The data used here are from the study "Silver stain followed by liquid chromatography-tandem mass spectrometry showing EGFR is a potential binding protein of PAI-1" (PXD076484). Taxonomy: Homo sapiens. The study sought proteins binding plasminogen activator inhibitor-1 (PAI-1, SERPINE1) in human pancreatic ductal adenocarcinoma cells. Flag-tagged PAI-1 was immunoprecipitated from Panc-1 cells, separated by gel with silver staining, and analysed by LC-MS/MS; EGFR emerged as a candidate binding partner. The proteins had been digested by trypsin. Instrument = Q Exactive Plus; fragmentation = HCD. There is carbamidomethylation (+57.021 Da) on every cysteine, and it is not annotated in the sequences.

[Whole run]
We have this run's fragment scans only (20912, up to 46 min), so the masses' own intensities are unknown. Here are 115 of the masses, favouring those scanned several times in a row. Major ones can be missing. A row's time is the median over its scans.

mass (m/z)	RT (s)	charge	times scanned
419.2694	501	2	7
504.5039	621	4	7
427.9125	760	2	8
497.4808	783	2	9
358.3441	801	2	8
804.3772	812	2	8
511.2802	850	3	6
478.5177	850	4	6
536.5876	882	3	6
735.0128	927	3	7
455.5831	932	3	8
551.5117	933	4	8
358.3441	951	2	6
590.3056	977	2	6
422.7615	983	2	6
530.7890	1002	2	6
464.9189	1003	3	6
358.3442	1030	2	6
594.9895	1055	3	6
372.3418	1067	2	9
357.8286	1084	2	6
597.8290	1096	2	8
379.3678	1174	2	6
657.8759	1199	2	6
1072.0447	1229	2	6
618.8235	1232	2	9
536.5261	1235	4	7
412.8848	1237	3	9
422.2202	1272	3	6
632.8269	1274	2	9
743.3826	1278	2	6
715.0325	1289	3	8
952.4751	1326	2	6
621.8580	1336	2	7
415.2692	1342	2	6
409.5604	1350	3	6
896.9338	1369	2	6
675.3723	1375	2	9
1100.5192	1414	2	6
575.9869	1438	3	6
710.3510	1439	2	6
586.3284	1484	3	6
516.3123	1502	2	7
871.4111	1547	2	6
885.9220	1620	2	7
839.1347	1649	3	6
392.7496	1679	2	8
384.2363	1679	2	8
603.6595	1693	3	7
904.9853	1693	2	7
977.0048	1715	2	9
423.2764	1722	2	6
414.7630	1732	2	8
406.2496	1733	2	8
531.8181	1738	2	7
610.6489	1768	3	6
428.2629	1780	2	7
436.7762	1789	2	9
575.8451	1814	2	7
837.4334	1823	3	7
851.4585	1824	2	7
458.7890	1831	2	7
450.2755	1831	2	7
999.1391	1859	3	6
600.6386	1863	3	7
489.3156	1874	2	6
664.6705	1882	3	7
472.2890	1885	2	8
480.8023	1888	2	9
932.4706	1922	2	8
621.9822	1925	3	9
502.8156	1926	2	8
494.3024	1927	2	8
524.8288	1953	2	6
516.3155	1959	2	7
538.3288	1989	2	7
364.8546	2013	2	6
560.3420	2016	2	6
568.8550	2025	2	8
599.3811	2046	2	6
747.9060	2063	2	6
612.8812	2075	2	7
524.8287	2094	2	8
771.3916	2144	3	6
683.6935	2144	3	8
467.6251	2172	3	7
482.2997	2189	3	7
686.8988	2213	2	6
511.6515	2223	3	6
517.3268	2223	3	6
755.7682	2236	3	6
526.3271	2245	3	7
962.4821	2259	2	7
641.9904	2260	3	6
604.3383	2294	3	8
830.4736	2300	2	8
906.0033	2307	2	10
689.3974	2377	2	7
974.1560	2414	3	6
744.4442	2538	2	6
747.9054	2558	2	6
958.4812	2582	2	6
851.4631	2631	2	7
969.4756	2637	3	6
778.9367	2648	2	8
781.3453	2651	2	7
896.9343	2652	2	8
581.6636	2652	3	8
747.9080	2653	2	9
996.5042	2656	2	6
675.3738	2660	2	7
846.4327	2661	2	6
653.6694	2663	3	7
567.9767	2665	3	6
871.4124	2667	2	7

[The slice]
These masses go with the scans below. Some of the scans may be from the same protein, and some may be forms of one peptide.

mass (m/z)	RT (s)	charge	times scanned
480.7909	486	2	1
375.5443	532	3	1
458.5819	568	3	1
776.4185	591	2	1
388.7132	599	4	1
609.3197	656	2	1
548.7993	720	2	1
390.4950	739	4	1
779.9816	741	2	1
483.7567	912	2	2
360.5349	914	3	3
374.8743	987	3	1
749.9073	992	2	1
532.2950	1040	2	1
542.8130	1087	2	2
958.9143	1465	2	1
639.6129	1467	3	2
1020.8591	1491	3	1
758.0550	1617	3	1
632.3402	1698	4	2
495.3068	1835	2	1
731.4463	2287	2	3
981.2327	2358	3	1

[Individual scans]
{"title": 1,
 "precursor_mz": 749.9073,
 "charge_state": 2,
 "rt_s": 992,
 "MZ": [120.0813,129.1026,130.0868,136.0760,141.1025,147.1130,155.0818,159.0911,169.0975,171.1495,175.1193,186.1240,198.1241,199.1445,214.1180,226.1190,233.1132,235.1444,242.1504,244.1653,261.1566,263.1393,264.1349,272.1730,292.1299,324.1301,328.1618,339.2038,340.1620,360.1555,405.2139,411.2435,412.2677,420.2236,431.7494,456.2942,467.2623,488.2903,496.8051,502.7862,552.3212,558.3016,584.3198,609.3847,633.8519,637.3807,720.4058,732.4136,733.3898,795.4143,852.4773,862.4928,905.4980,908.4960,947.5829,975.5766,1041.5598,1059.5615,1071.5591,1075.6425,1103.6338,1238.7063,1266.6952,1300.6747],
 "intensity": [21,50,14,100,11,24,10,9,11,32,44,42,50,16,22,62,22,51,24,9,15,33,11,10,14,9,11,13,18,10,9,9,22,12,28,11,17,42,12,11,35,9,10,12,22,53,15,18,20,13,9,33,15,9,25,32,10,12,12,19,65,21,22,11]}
Peptide call: VVGRPQPQLQYVD
Estimated probability: 99%
Close rivals: none close
Labelled peaks:
233.11,y2+
1300.67,y11+
199.14,b2+
412.27,b4+
637.38,b6+
862.49,b8+
431.75,b8++
975.58,b9+
488.29,b9++
1103.63,b10+
552.32,b10++
1266.70,b11+
633.85,b11++
171.15,a2+
609.38,a6+
947.58,a9+
1075.64,a10+
1238.71,a11+
339.20,int. PQL
405.21,int. LQY
467.26,int. QPQL
136.08,immonium Y

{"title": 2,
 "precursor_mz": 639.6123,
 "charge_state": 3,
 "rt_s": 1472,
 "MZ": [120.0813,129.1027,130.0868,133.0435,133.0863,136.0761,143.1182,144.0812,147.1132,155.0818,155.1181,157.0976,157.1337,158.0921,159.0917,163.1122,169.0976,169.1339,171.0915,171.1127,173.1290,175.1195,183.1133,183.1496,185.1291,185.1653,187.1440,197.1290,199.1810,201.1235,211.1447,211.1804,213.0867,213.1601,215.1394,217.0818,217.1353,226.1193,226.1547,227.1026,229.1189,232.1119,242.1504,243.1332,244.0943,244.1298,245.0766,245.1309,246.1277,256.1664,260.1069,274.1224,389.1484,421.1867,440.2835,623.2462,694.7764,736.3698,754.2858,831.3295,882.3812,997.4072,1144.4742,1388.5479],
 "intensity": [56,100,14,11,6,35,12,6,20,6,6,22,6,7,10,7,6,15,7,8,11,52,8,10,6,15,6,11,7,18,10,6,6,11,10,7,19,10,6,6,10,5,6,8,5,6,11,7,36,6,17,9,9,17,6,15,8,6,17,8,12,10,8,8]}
Peptide call: GVVCIDEFDKMSDMDR
Estimated probability: 99%
Close rivals: none close
Labelled peaks:
175.12,y1+
421.19,y3+
623.25,y5+
754.29,y6+
882.38,y7+
997.41,y8+
1144.47,y9+
1388.55,y11+
694.78,y11++
831.33,y13++
157.10,b2+
256.17,b3+
158.09,y1-NH3+
129.10,a2+
201.12,int. ID-CO
217.08,int. DE-CO
229.12,int. ID
232.11,int. VC-CO
244.13,int. DK
245.08,int. DE
246.13,int. CI-CO
260.11,int. VC
274.12,int. CI
389.15,int. CID
120.08,immonium F
133.04,immonium C(cam)

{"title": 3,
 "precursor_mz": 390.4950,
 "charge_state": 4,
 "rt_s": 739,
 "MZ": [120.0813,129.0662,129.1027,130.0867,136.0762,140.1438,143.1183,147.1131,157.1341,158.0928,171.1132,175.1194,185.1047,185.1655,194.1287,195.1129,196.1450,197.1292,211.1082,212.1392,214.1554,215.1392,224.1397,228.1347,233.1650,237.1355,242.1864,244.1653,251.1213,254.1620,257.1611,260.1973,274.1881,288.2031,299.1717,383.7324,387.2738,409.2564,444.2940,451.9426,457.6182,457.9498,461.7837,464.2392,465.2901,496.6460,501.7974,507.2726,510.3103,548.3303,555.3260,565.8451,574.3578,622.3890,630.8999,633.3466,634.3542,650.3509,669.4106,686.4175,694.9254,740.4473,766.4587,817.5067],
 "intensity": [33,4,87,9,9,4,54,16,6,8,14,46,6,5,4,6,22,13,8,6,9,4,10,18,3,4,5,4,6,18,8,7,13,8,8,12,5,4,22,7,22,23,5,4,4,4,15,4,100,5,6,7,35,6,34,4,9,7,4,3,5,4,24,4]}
Peptide call: AVQLKPRPPQGLVR
Estimated probability: 99%
Close rivals: none close
Labelled peaks:
175.12,y1+
274.19,y2+
387.27,y3+
444.29,y4+
669.41,y6+
766.46,y7+
383.73,y7++
461.78,y8++
510.31,y9++
574.36,y10++
630.90,y11++
694.93,y12++
496.65,y13+++
171.11,b2+
299.17,b3+
158.09,y1-NH3+
257.16,y2-NH3+
555.33,y5-NH3+
501.80,y9-NH3++
565.85,y10-NH3++
622.39,y11-NH3++
686.42,y12-NH3++
143.12,a2+
195.11,int. PP
228.13,int. VQ
242.19,int. LK
254.16,int. PR
633.35,int. PRPPQG

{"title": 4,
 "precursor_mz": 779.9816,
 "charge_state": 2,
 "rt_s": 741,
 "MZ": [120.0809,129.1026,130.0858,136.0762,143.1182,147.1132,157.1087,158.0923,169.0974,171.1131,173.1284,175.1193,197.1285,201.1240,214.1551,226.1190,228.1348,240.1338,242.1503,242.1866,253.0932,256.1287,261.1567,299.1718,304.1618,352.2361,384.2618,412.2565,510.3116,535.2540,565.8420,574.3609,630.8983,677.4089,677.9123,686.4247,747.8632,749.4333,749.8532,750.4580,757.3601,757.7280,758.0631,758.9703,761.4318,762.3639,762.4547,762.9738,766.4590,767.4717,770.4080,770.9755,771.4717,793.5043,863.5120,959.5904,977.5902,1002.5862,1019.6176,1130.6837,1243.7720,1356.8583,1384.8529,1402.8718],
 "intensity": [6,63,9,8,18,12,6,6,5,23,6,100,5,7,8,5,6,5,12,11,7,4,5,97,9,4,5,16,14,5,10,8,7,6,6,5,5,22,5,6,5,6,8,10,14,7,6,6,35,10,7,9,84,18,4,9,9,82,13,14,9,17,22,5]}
Same neutral mass as scan 3, at another charge and at about the same time. Recurring here: that scan's b2+, b3+, y1+, y7+, y9++, y10++ and y11++.
Peptide call: AVQLKPRPPQGLVR
Estimated probability: 90%
Close rivals: none close
Labelled peaks:
175.12,y1+
766.46,y7+
1019.62,y9+
510.31,y9++
574.36,y10++
630.90,y11++
171.11,b2+
299.17,b3+
412.26,b4+
793.50,b7+
1384.85,b13+
157.11,y1-H2O+
158.09,y1-NH3+
749.43,y7-NH3+
1002.59,y9-NH3+
1130.68,y10-NH3+
565.84,y10-NH3++
1243.77,y11-NH3+
686.42,y12-NH3++
143.12,a2+
384.26,a4+
1356.86,a13+
770.98,prec-H2O++
771.47,prec-NH3++
214.16,int. QL-CO
226.12,int. PQ
228.13,int. VQ
242.15,int. QL
242.19,int. LK

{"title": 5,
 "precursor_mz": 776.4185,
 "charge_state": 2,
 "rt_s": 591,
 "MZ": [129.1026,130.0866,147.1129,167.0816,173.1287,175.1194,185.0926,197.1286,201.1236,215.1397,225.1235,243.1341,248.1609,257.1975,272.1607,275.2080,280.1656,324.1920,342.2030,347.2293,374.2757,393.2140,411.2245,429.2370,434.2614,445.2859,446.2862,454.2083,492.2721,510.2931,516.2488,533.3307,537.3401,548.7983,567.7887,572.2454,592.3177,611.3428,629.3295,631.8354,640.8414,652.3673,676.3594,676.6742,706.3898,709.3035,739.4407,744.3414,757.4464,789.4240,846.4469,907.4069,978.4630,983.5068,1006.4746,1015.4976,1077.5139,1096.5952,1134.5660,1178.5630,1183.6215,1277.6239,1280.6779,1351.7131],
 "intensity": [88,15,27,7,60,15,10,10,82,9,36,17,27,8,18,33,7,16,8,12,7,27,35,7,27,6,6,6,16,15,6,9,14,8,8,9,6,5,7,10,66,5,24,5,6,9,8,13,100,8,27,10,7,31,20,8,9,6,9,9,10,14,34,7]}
Peptide call: SLAPSIHGHDYVKK
Estimated probability: 99%
Close rivals: none close
Labelled peaks:
147.11,y1+
275.21,y2+
374.28,y3+
537.34,y4+
652.37,y5+
789.42,y6+
846.45,y7+
983.51,y8+
1096.60,y9+
548.80,y9++
1183.62,y10+
592.32,y10++
1280.68,y11+
640.84,y11++
1351.71,y12+
676.36,y12++
201.12,b2+
272.16,b3+
706.39,b7+
1015.50,b10+
1178.56,b11+
1277.62,b12+
129.10,y1-H2O+
130.09,y1-NH3+
257.20,y2-H2O+
631.84,y11-H2O++
173.13,a2+
167.08,int. PS-H2O
185.09,int. PS

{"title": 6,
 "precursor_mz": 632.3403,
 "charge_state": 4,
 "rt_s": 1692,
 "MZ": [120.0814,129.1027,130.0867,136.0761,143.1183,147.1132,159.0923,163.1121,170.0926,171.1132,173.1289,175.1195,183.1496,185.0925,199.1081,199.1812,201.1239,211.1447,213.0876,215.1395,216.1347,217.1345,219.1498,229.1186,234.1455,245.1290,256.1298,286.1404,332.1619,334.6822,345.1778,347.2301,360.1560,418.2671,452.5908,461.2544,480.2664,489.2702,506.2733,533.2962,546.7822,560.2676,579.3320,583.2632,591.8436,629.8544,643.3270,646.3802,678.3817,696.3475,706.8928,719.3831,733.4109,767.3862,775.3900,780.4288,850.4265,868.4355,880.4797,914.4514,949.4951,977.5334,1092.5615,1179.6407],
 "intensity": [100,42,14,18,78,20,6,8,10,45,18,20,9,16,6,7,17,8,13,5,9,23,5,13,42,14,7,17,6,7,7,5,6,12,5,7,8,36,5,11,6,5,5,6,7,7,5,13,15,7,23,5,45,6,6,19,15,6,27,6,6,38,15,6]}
Peptide call: MSLHNLATVFGPTLLRPSEVESK
Estimated probability: 99%
Close rivals: none close
Labelled peaks:
147.11,y1+
234.15,y2+
775.39,y7+
579.33,y10++
629.85,y11++
678.38,y12++
452.59,y12+++
706.89,y13++
780.43,y14++
880.48,y16++
332.16,b3+
583.26,b5+
696.35,b6+
767.39,b7+
868.44,b8+
129.10,y1-H2O+
130.09,y1-NH3+
216.13,y2-H2O+
345.18,y3-H2O+
914.45,y8-NH3+
850.43,b8-H2O+
949.50,b9-H2O+
256.13,int. GPT
120.08,immonium F

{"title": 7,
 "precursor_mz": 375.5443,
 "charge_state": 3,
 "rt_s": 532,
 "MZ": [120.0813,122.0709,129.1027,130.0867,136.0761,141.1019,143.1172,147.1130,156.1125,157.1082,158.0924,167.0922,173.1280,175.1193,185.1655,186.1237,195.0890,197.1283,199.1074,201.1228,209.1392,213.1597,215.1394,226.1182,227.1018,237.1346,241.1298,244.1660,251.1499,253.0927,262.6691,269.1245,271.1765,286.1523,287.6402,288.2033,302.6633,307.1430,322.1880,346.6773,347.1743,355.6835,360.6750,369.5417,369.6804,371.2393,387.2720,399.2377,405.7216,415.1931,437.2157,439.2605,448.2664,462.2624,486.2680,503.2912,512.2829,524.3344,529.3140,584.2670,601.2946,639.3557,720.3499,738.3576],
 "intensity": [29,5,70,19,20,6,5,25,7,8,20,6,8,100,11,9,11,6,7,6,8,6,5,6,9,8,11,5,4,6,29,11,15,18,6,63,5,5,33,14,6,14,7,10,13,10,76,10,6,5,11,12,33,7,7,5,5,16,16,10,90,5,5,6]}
Peptide call: REISDHVLR
Estimated probability: 99%
Close rivals: none close
Labelled peaks:
175.12,y1+
288.20,y2+
387.27,y3+
524.33,y4+
262.67,y4++
639.36,y5+
286.15,b2+
399.24,b3+
486.27,b4+
601.29,b5+
738.36,b6+
369.68,b6++
157.11,y1-H2O+
158.09,y1-NH3+
271.18,y2-NH3+
269.12,b2-NH3+
584.27,b5-NH3+
720.35,b6-H2O+
360.68,b6-H2O++
371.24,a3+
369.54,prec-H2O+++
173.13,int. IS-CO
185.17,int. VL-CO
201.12,int. IS
209.14,int. HV-CO
213.16,int. VL
237.13,int. HV
253.09,int. DH

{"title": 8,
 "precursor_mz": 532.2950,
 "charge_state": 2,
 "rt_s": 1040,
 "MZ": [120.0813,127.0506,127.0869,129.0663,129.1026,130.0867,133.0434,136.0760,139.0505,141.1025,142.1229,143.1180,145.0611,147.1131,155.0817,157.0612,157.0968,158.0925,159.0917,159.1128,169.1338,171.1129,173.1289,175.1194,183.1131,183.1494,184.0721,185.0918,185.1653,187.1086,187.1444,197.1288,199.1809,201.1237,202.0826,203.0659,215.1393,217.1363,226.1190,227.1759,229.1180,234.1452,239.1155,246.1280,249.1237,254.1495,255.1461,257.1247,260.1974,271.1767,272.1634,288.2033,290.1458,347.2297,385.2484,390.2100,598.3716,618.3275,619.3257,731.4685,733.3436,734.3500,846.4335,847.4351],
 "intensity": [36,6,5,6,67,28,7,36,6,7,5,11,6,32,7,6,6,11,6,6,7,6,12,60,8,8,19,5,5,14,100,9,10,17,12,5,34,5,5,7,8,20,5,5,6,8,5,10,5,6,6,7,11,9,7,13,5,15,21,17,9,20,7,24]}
Peptide call: GSGMGTLLISK
Estimated probability: 80%
Close rivals: GSGMGTLLLSK - 20%
Labelled peaks (first sequence):
147.11,y1+
234.15,y2+
347.23,y3+
731.47,y7+
145.06,b2+
202.08,b3+
129.10,y1-H2O+
130.09,y1-NH3+
127.05,b2-H2O+
184.07,b3-H2O+

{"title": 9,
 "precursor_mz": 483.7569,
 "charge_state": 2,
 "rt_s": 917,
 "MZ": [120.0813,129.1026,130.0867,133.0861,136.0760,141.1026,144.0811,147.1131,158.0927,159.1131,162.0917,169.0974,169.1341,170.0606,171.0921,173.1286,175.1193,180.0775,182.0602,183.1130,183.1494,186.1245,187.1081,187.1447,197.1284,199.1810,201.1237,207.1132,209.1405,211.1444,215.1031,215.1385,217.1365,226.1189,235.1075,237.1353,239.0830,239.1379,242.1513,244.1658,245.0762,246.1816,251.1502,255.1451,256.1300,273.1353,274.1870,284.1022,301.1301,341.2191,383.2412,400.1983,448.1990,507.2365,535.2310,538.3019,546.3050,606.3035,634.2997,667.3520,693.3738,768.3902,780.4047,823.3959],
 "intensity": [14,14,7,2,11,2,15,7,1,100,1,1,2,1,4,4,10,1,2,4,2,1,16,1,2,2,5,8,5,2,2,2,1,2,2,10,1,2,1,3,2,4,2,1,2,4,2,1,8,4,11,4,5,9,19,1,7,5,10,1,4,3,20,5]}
Peptide call: SVSFYHVK
Estimated probability: 99%
Close rivals: none close
Labelled peaks:
147.11,y1+
246.18,y2+
383.24,y3+
546.31,y4+
693.37,y5+
780.40,y6+
187.11,b2+
129.10,y1-H2O+
130.09,y1-NH3+
169.10,b2-H2O+
256.13,b3-H2O+
159.11,a2+
207.11,int. SF-CO
209.14,int. HV-CO
235.11,int. SF
237.14,int. HV
273.14,int. YH-CO
301.13,int. YH
400.20,int. YHV
448.20,int. FYH
535.23,int. SFYH
120.08,immonium F
136.08,immonium Y

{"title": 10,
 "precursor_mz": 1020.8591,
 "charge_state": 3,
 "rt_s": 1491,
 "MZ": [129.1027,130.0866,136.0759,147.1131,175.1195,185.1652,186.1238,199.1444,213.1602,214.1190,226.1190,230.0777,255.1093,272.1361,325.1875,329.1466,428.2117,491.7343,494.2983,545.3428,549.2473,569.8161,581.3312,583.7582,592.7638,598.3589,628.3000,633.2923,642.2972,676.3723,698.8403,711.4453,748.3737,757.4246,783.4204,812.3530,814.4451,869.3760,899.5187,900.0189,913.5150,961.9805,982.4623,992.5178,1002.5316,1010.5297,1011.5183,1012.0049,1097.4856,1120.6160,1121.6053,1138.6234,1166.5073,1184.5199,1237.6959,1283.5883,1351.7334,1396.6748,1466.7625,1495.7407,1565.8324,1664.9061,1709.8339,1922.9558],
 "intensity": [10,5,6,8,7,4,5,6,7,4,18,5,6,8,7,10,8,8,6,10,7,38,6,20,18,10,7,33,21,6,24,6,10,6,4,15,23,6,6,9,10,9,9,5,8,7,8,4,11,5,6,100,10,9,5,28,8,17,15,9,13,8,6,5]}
Peptide call: DRPQEADGIDSVIVVDNVPQVGPDRLEK
Estimated probability: 99%
Close rivals: none close
Labelled peaks:
147.11,y1+
545.34,y4+
757.42,y6+
814.45,y7+
913.52,y8+
1138.62,y10+
569.82,y10++
1237.70,y11+
1351.73,y12+
676.37,y12++
1466.76,y13+
1565.83,y14+
783.42,y14++
1664.91,y15+
272.14,b2+
812.35,b7+
869.38,b8+
982.46,b9+
491.73,b9++
1097.49,b10+
549.25,b10++
1184.52,b11+
592.76,b11++
1283.59,b12+
642.30,b12++
1396.67,b13+
698.84,b13++
1495.74,b14+
748.37,b14++
1709.83,b16+
1922.96,b18+
961.98,b18++
129.10,y1-H2O+
130.09,y1-NH3+
1120.62,y10-H2O+
1121.61,y10-NH3+
255.11,b2-NH3+
1166.51,b11-H2O+
583.76,b11-H2O++
633.29,b12-H2O++
185.17,int. VI-CO
186.12,int. NV-CO
199.14,int. VV
213.16,int. VI
214.12,int. NV
226.12,int. PQ
230.08,int. DN
325.19,int. VPQ
329.15,int. QEA
428.21,int. VVDN

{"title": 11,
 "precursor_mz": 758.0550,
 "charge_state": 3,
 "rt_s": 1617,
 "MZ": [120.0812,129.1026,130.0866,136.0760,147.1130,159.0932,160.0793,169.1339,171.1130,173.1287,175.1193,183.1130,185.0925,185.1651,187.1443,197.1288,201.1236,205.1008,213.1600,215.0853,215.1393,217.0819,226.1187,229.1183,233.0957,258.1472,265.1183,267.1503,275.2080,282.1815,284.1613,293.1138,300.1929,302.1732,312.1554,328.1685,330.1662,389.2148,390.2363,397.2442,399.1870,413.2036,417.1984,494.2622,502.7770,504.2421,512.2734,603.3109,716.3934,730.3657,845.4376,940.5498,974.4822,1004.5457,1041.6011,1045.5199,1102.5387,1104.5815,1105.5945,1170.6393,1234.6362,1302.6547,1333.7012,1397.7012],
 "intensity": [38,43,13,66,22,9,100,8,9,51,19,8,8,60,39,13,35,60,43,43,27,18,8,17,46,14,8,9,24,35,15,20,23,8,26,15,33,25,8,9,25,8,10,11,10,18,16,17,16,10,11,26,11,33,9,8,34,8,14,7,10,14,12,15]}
Peptide call: MTLDTLSIYETPSM[+15.9949]GLLDKK
Estimated probability: 90%
Close rivals: none close
Labelled peaks:
147.11,y1+
275.21,y2+
390.24,y3+
1004.55,y9+
502.78,y9++
1105.59,y10+
1234.64,y11+
1397.70,y12+
233.10,b2+
129.10,y1-H2O+
130.09,y1-NH3+
300.19,y5-NH3++
940.55,y9-CH4SO+
494.26,y9-NH3++
1041.60,y10-CH4SO+
1170.64,y11-CH4SO+
1333.70,y12-CH4SO+
215.09,b2-H2O+
328.17,b3-H2O+
205.10,a2+
284.16,int. TLS-H2O
302.17,int. TLS
312.16,int. TLD-H2O
330.17,int. TLD
417.20,int. DTLS
136.08,immonium Y
Likely interfering peptide: LVSIGAEEIVDGNAK [z=2] - b2+ 213.16, y4+ 389.21, y5+ 504.24, y6+ 603.31, y7+ 716.39, y8+ 845.44, y9+ 974.48, y10+ 1045.52, y11+ 1102.54, y13+ 1302.65

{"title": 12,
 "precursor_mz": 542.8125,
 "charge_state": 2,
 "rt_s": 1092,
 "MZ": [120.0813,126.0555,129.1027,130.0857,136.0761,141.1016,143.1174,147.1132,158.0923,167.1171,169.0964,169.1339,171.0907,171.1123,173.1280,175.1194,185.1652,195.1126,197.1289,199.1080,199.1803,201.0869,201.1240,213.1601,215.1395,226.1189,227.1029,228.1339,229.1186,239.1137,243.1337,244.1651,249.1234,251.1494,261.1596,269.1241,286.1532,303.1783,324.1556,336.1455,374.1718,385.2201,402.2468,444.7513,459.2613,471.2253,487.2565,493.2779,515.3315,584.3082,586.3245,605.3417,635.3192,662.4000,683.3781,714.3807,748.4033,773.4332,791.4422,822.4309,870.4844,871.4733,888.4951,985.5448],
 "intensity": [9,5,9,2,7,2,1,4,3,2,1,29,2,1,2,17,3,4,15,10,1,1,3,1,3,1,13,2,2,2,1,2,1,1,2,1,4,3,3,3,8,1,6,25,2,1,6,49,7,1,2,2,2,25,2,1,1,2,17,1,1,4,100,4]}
Peptide call: VPPEFLVQR
Estimated probability: 99%
Close rivals: none close
Labelled peaks:
175.12,y1+
303.18,y2+
402.25,y3+
515.33,y4+
662.40,y5+
791.44,y6+
888.50,y7+
444.75,y7++
985.54,y8+
493.28,y8++
197.13,b2+
683.38,b6+
158.09,y1-NH3+
286.15,y2-NH3+
385.22,y3-NH3+
773.43,y6-H2O+
870.48,y7-H2O+
871.47,y7-NH3+
169.13,a2+
167.12,int. PP-CO
185.17,int. LV-CO
195.11,int. PP
199.11,int. PE-CO
213.16,int. LV
227.10,int. PE
228.13,int. VQ
261.16,int. FL
324.16,int. PPE
374.17,int. PEF
471.23,int. PPEF
487.26,int. PEFL
584.31,int. PPEFL
586.32,int. PEFLV
714.38,int. PEFLVQ
120.08,immonium F

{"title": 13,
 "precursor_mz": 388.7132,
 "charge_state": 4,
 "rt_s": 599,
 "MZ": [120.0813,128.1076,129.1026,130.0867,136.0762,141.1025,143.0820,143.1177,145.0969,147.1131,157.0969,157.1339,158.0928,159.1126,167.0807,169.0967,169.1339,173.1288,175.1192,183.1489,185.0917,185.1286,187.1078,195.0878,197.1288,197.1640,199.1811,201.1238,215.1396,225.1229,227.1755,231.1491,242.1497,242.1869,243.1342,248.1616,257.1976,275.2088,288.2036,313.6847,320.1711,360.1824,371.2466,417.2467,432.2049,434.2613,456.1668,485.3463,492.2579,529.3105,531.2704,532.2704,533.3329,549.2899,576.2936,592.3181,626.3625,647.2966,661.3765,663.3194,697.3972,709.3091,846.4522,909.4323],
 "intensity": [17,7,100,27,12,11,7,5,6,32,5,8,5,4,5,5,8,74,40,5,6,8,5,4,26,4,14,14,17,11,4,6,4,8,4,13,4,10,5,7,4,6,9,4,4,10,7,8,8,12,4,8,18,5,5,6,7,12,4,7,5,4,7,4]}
The same neutral mass as scan 5, in a different charge state and at about the same time. Recurring here: that scan's b2+, y1+, y2+, y7+ and y10++.
Peptide call: SLAPSIHGHDYVKK
Estimated probability: 90%
Close rivals: none close
Labelled peaks:
147.11,y1+
275.21,y2+
846.45,y7+
492.26,y8++
592.32,y10++
201.12,b2+
129.10,y1-H2O+
130.09,y1-NH3+
257.20,y2-H2O+
173.13,a2+
136.08,immonium Y

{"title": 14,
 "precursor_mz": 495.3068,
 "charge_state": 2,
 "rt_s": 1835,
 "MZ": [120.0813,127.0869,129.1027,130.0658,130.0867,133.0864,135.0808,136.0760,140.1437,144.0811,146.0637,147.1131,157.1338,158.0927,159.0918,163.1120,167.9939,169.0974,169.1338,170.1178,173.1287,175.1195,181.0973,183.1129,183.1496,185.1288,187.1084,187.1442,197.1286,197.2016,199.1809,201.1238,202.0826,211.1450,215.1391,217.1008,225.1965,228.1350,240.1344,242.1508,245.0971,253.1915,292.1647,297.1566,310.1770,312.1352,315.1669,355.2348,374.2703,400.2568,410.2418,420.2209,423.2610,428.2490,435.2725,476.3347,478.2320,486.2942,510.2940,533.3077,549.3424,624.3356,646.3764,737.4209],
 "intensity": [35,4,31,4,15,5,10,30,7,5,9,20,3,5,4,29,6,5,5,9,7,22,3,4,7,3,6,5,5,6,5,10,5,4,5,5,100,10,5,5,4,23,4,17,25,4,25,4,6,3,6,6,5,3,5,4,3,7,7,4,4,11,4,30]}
Peptide call: [+26.0157]-LIINSLYK
Estimated probability: 85%
Close rivals: none close
Labelled peaks:
147.11,y1+
310.18,y2+
423.26,y3+
510.29,y4+
624.34,y5+
737.42,y6+
253.19,b2+
129.10,y1-H2O+
130.09,y1-NH3+
292.16,y2-H2O+
549.34,b5-H2O+
225.20,a2+
173.13,int. SL-CO
183.11,int. SL-H2O
201.12,int. SL
202.08,int. NS
228.14,int. IN
297.16,int. INS-H2O
315.17,int. INS
428.25,int. IINS
478.23,int. NSLY
136.08,immonium Y

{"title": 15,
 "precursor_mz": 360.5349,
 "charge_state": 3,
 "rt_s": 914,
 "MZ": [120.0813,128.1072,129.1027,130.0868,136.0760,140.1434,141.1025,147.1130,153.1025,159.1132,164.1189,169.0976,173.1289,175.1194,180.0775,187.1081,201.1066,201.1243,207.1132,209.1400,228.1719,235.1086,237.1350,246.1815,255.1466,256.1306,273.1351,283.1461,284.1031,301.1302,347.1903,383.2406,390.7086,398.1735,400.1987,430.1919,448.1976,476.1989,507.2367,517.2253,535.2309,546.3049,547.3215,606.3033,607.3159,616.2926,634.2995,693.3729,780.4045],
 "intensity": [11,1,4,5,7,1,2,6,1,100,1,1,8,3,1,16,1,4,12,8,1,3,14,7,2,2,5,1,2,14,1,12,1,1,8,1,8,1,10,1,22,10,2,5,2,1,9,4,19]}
Compared with scan 9, the neutral mass is about 113.08 Da heavier. The peaks in common include scan 9's y1+, y2+, y3+, y4+, y5+ and y6+.
Peptide call: ISVSFYHVK
Estimated probability: 99%
Close rivals: none close
Labelled peaks:
147.11,y1+
246.18,y2+
383.24,y3+
546.30,y4+
693.37,y5+
347.19,y5++
780.40,y6+
390.71,y6++
201.12,b2+
129.10,y1-H2O+
130.09,y1-NH3+
228.17,y2-H2O+
173.13,a2+
398.17,int. SFY
400.20,int. YHV
448.20,int. FYH
535.23,int. SFYH
120.08,immonium F
136.08,immonium Y

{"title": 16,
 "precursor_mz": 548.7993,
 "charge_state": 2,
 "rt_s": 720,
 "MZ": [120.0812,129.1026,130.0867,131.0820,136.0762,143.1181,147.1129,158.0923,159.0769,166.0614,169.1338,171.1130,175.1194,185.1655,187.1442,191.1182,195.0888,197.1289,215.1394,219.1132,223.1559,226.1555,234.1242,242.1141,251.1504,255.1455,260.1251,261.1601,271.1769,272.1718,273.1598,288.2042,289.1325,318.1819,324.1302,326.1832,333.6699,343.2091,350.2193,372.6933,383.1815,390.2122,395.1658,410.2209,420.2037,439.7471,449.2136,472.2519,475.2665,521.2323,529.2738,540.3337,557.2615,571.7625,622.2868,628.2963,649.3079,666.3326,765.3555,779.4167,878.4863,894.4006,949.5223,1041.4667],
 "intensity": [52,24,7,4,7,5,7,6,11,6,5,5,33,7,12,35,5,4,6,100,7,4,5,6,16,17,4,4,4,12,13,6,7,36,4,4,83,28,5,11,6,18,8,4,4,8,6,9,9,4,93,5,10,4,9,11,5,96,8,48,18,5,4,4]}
Peptide call: FAVLHGEAPR
Estimated probability: 99%
Close rivals: none close
Labelled peaks:
175.12,y1+
272.17,y2+
343.21,y3+
472.25,y4+
529.27,y5+
666.33,y6+
333.67,y6++
779.42,y7+
390.21,y7++
878.49,y8+
439.75,y8++
949.52,y9+
475.27,y9++
219.11,b2+
318.18,b3+
158.09,y1-NH3+
255.15,y2-NH3+
326.18,y3-NH3+
649.31,y6-NH3+
191.12,a2+
143.12,int. AV-CO
171.11,int. AV
195.09,int. HG
223.16,int. LH-CO
251.15,int. LH
324.13,int. HGE
350.22,int. VLH
395.17,int. HGEA
120.08,immonium F

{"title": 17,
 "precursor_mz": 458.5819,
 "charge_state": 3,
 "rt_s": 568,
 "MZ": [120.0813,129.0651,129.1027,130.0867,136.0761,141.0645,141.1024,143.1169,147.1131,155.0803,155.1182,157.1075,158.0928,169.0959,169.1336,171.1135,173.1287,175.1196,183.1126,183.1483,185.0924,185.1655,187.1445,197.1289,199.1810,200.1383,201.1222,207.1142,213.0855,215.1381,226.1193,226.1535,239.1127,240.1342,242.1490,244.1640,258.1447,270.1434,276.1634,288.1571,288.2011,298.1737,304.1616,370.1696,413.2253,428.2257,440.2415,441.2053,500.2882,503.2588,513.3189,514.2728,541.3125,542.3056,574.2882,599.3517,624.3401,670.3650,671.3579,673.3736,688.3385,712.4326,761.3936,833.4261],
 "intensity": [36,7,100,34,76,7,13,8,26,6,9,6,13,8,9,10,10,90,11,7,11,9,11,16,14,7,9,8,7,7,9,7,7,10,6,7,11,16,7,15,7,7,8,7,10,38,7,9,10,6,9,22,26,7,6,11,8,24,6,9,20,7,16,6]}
Peptide call: RAAEIYGVTHTR
Estimated probability: 99%
Close rivals: none close
Labelled peaks:
175.12,y1+
276.16,y2+
413.23,y3+
207.11,y3++
514.27,y4+
670.37,y6+
833.43,y7+
428.23,b4+
541.31,b5+
761.39,b7+
157.11,y1-H2O+
158.09,y1-NH3+
298.17,y5-H2O++
240.13,int. GVT-H2O
258.14,int. GVT
136.08,immonium Y

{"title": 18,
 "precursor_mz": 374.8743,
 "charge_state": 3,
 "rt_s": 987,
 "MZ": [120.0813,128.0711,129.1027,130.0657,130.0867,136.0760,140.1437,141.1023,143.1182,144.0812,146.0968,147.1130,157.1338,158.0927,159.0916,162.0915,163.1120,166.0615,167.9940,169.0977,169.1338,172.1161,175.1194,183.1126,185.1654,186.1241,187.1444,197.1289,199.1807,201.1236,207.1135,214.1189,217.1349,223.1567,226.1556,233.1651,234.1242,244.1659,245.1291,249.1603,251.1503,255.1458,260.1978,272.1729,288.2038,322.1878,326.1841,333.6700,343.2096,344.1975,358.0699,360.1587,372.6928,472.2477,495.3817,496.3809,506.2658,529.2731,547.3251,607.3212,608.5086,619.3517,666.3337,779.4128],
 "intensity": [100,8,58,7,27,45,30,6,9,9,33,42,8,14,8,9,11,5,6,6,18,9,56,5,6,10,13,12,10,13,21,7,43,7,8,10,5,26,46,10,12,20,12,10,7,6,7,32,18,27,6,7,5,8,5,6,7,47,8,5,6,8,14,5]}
Relative to scan 16, the neutral mass is about 26.02 Da heavier. The peaks in common include scan 16's y1+, y2+, y3+, y4+, y5+, y6+, y6++ and y7+. Moved by the same mass: that scan's b2+ to 245.13, b3+ to 344.20.
Peptide call: [+26.0157]-FAVLHGEAPR
Estimated probability: 85%
Close rivals: none close
Labelled peaks:
175.12,y1+
272.17,y2+
343.21,y3+
472.25,y4+
529.27,y5+
666.33,y6+
333.67,y6++
779.41,y7+
245.13,b2+
344.20,b3+
326.18,b6++
158.09,y1-NH3+
255.15,y2-NH3+
146.10,a1+
217.13,a2+
141.10,int. AP-CO
169.10,int. AP
223.16,int. LH-CO
251.15,int. LH
120.08,immonium F

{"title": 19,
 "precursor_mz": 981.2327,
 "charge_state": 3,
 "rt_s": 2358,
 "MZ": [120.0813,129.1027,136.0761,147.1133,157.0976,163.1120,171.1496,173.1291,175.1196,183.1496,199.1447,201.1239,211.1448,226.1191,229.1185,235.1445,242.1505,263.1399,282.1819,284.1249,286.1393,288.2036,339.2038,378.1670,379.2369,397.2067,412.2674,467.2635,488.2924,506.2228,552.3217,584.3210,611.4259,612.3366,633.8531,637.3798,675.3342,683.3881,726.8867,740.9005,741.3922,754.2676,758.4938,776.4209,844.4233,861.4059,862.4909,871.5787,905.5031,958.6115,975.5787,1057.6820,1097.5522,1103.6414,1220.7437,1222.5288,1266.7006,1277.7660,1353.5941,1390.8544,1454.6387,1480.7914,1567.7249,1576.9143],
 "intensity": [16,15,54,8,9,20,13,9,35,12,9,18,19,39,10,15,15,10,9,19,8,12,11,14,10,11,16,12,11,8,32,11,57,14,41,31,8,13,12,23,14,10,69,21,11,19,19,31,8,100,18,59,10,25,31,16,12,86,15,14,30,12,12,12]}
Compared with scan 1, this peptide measures about 1442.88 Da heavier. Shared peaks include that scan's b6+, b8+, b9+, b9++, b10+, b10++, b11+ and b11++.
Peptide call: VVGRPQPQLQYVDALGYVSLFPLLLR
Estimated probability: 99%
Close rivals: none close
Labelled peaks:
175.12,y1+
288.20,y2+
611.43,y5+
758.49,y6+
871.58,y7+
958.61,y8+
1057.68,y9+
1220.74,y10+
1277.77,y11+
1390.85,y12+
1576.91,y14+
199.14,b2+
412.27,b4+
637.38,b6+
862.49,b8+
975.58,b9+
488.29,b9++
1103.64,b10+
552.32,b10++
1266.70,b11+
633.85,b11++
683.39,b12++
1480.79,b13+
740.90,b13++
776.42,b14++
171.15,a2+
129.10,int. VG-CO
157.10,int. VG
173.13,int. SL-CO
183.15,int. PL-CO
201.12,int. SL
211.14,int. PL
226.12,int. PQ
235.14,int. YV-CO
242.15,int. QL
263.14,int. YV
286.14,int. VDA
339.20,int. PQL
378.17,int. YVD
467.26,int. QPQL
506.22,int. QYVD
120.08,immonium F
136.08,immonium Y

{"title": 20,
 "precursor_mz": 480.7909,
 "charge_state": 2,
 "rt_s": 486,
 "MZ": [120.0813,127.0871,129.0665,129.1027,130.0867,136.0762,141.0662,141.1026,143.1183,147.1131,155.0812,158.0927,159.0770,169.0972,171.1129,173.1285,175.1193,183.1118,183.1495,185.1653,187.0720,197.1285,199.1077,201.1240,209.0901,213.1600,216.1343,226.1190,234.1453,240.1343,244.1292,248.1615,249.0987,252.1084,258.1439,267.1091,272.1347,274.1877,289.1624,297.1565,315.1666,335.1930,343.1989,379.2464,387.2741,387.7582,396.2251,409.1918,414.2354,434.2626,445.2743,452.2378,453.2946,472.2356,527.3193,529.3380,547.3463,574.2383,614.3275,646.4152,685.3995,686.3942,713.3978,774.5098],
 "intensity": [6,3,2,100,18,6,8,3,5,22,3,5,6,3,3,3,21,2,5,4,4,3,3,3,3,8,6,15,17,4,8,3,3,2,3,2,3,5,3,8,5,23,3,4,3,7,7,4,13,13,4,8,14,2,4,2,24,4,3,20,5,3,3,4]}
Peptide call: ADKVIVTSK
Estimated probability: 99%
Close rivals: none close
Labelled peaks:
147.11,y1+
234.15,y2+
335.19,y3+
434.26,y4+
547.35,y5+
646.42,y6+
774.51,y7+
387.76,y7++
445.27,y8++
187.07,b2+
315.17,b3+
414.24,b4+
527.32,b5+
129.10,y1-H2O+
130.09,y1-NH3+
216.13,y2-H2O+
529.34,y5-H2O+
379.25,y7-NH3++
297.16,b3-H2O+
396.23,b4-H2O+
199.11,b4-NH3++
159.08,a2+
173.13,int. VT-CO
183.11,int. VT-H2O
185.17,int. VI-CO
201.12,int. VT
213.16,int. VI
244.13,int. DK
343.20,int. DKV

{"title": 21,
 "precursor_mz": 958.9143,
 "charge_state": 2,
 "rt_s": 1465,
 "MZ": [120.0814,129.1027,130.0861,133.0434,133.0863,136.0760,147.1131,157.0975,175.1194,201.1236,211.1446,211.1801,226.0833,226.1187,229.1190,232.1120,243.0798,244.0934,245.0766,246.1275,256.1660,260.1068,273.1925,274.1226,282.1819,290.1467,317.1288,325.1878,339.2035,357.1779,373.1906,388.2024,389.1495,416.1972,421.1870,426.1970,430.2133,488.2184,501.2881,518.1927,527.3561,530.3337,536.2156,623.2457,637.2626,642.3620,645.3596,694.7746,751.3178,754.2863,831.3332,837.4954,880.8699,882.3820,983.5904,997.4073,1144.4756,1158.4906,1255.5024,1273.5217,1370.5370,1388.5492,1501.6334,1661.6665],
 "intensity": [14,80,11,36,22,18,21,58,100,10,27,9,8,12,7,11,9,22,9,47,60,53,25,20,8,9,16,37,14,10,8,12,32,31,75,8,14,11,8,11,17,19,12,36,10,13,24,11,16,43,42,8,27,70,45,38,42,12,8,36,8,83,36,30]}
Same neutral mass as scan 2, in a different charge state and at about the same time. Shared peaks include that scan's y5+, y6+, y7+, y8+, y9+, y11+, y11++ and y13++.
Peptide call: GVVCIDEFDKMSDMDR
Estimated probability: 99%
Close rivals: none close
Labelled peaks:
175.12,y1+
290.15,y2+
421.19,y3+
536.22,y4+
623.25,y5+
754.29,y6+
882.38,y7+
997.41,y8+
1144.48,y9+
1273.52,y10+
637.26,y10++
1388.55,y11+
694.77,y11++
1501.63,y12+
751.32,y12++
1661.67,y13+
831.33,y13++
880.87,y14++
157.10,b2+
256.17,b3+
416.20,b4+
1255.50,y10-H2O+
1370.54,y11-H2O+
129.10,a2+
388.20,a4+
201.12,int. ID-CO
229.12,int. ID
232.11,int. VC-CO
245.08,int. DE
246.13,int. CI-CO
260.11,int. VC
274.12,int. CI
373.19,int. VCI
389.15,int. CID
488.22,int. VCID
518.19,int. CIDE
120.08,immonium F
133.04,immonium C(cam)

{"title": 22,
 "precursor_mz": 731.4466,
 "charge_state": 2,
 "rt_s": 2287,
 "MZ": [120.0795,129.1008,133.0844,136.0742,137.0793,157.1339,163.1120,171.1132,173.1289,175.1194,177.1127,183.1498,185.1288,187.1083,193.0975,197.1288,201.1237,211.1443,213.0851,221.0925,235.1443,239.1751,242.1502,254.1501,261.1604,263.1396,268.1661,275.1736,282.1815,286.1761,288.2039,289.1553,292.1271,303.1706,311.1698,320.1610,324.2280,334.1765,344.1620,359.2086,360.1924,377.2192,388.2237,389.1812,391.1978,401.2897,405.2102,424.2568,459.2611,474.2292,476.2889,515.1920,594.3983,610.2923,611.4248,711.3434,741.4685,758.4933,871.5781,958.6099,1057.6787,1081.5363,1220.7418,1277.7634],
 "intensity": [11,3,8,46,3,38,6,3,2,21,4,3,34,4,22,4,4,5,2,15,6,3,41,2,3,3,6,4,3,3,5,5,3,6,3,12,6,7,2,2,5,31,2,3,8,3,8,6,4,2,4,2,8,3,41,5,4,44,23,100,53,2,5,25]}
Against scan 19, this peptide measures about 1479.80 Da lighter. Recurring here: that scan's y2+, y5+, y6+, y7+, y8+, y9+, y10+ and y11+.
Peptide call: ALGYVSLFPLLLR
Estimated probability: 99%
Close rivals: none close
Labelled peaks:
175.12,y1+
288.20,y2+
401.29,y3+
611.42,y5+
758.49,y6+
871.58,y7+
958.61,y8+
1057.68,y9+
1220.74,y10+
1277.76,y11+
185.13,b2+
242.15,b3+
405.21,b4+
594.40,y5-NH3+
741.47,y6-NH3+
157.13,a2+
377.22,a4+
171.11,int. LG
173.13,int. SL-CO
183.15,int. PL-CO
187.11,int. VS
193.10,int. GY-CO
201.12,int. SL
211.14,int. PL
221.09,int. GY
235.14,int. YV-CO
261.16,int. LF
263.14,int. YV
320.16,int. GYV
324.23,int. PLL
334.18,int. LGY
120.08,immonium F
136.07,immonium Y
137.08,immonium Y isotope

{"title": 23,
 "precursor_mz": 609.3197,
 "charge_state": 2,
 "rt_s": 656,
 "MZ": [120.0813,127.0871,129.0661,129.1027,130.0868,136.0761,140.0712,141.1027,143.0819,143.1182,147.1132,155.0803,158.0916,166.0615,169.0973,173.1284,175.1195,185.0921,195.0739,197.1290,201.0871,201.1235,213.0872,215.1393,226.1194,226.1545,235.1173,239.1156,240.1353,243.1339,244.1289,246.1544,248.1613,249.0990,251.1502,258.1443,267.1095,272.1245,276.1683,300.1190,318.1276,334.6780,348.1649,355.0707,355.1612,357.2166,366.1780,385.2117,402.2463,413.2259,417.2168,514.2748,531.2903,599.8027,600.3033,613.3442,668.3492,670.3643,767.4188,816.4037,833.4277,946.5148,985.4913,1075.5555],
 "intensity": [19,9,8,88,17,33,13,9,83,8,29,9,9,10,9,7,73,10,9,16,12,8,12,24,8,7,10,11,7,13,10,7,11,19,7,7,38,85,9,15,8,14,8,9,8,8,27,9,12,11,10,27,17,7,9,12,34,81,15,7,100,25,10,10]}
Against scan 17, the neutral mass is about 156.10 Da lighter. Recurring here: scan 17's y1+, y2+, y3+, y4+, y6+ and y7+. Shifted by that mass: that scan's b4+ to 272.12 (b3+ here), b5+ to 385.21 (b4+ here).
Peptide call: AAEIYGVTHTR
Estimated probability: 99%
Close rivals: none close
Labelled peaks:
175.12,y1+
276.17,y2+
413.23,y3+
514.27,y4+
613.34,y5+
670.36,y6+
833.43,y7+
417.22,y7++
946.51,y8+
1075.56,y9+
143.08,b2+
272.12,b3+
385.21,b4+
158.09,y1-NH3+
816.40,y7-NH3+
244.13,a3+
357.22,a4+
173.13,int. VT-CO
201.09,int. AE
201.12,int. VT
215.14,int. EI-CO
239.12,int. TH
240.14,int. GVT-H2O
243.13,int. EI
258.14,int. GVT
136.08,immonium Y
Likely interfering peptide: ETSMVHELNR [z=2] - b3+ 318.13, y3+ 402.25, y4+ 531.29, y5+ 668.35, y6+ 767.42, y8+ 985.49

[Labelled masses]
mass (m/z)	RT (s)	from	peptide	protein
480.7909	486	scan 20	ADKVIVTSK	HSP90B1
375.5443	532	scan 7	REISDHVLR	MCM3
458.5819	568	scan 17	RAAEIYGVTHTR	XAB2
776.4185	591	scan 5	SLAPSIHGHDYVKK	MCM3
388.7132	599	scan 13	SLAPSIHGHDYVKK	MCM3
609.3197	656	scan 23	AAEIYGVTHTR	XAB2
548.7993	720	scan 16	FAVLHGEAPR	EIF3B
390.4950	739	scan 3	AVQLKPRPPQGLVR	MOGS
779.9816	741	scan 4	AVQLKPRPPQGLVR	MOGS
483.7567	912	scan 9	SVSFYHVK	EIF3B
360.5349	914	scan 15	ISVSFYHVK	EIF3B
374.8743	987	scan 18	[+26.0157]-FAVLHGEAPR	EIF3B
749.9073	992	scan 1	VVGRPQPQLQYVD	MOGS
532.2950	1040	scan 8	GSGMGTLLISK (I or L uncertain)	TUBB (or a close relative)
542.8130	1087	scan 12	VPPEFLVQR	MOGS
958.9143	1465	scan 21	GVVCIDEFDKMSDMDR	MCM3
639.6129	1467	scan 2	GVVCIDEFDKMSDMDR	MCM3
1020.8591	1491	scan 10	DRPQEADGIDSVIVVDNVPQVGPDRLEK	EIF3B
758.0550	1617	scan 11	MTLDTLSIYETPSM[+15.9949]GLLDKK	EIF3B
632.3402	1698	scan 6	MSLHNLATVFGPTLLRPSEVESK	ABR
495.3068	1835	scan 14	[+26.0157]-LIINSLYK	HSP90B1
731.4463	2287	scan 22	ALGYVSLFPLLLR	MOGS
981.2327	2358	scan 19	VVGRPQPQLQYVDALGYVSLFPLLLR	MOGS

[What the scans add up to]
- Scans 1, 3, 4, 12, 19 and 22: 5 peptides of Mannosyl-oligosaccharide glucosidase (MOGS, Q13724). These scans cover residues 498-506 and 661-700 of its 837 residues.
- Scans 2, 5, 7, 13 and 21: 3 peptides of DNA replication licensing factor MCM3 (MCM3, P25205). These scans cover residues 302-315, 404-419 and 495-503 of its 808 residues.
- Scans 9, 10, 11, 15, 16 and 18: 5 peptides of Eukaryotic translation initiation factor 3 subunit B (EIF3B, P55884). These scans cover residues 175-202, 441-460 and 577-595 of its 814 residues.
- Scans 14 and 20: 2 peptides of Endoplasmin (HSP90B1, P14625). These scans cover residues 88-95 and 206-214 of its 803 residues.
- Scans 17 and 23: 2 peptides of Pre-mRNA-splicing factor SYF1 (XAB2, Q9HCS7). These scans cover residues 638-649 of its 855 residues.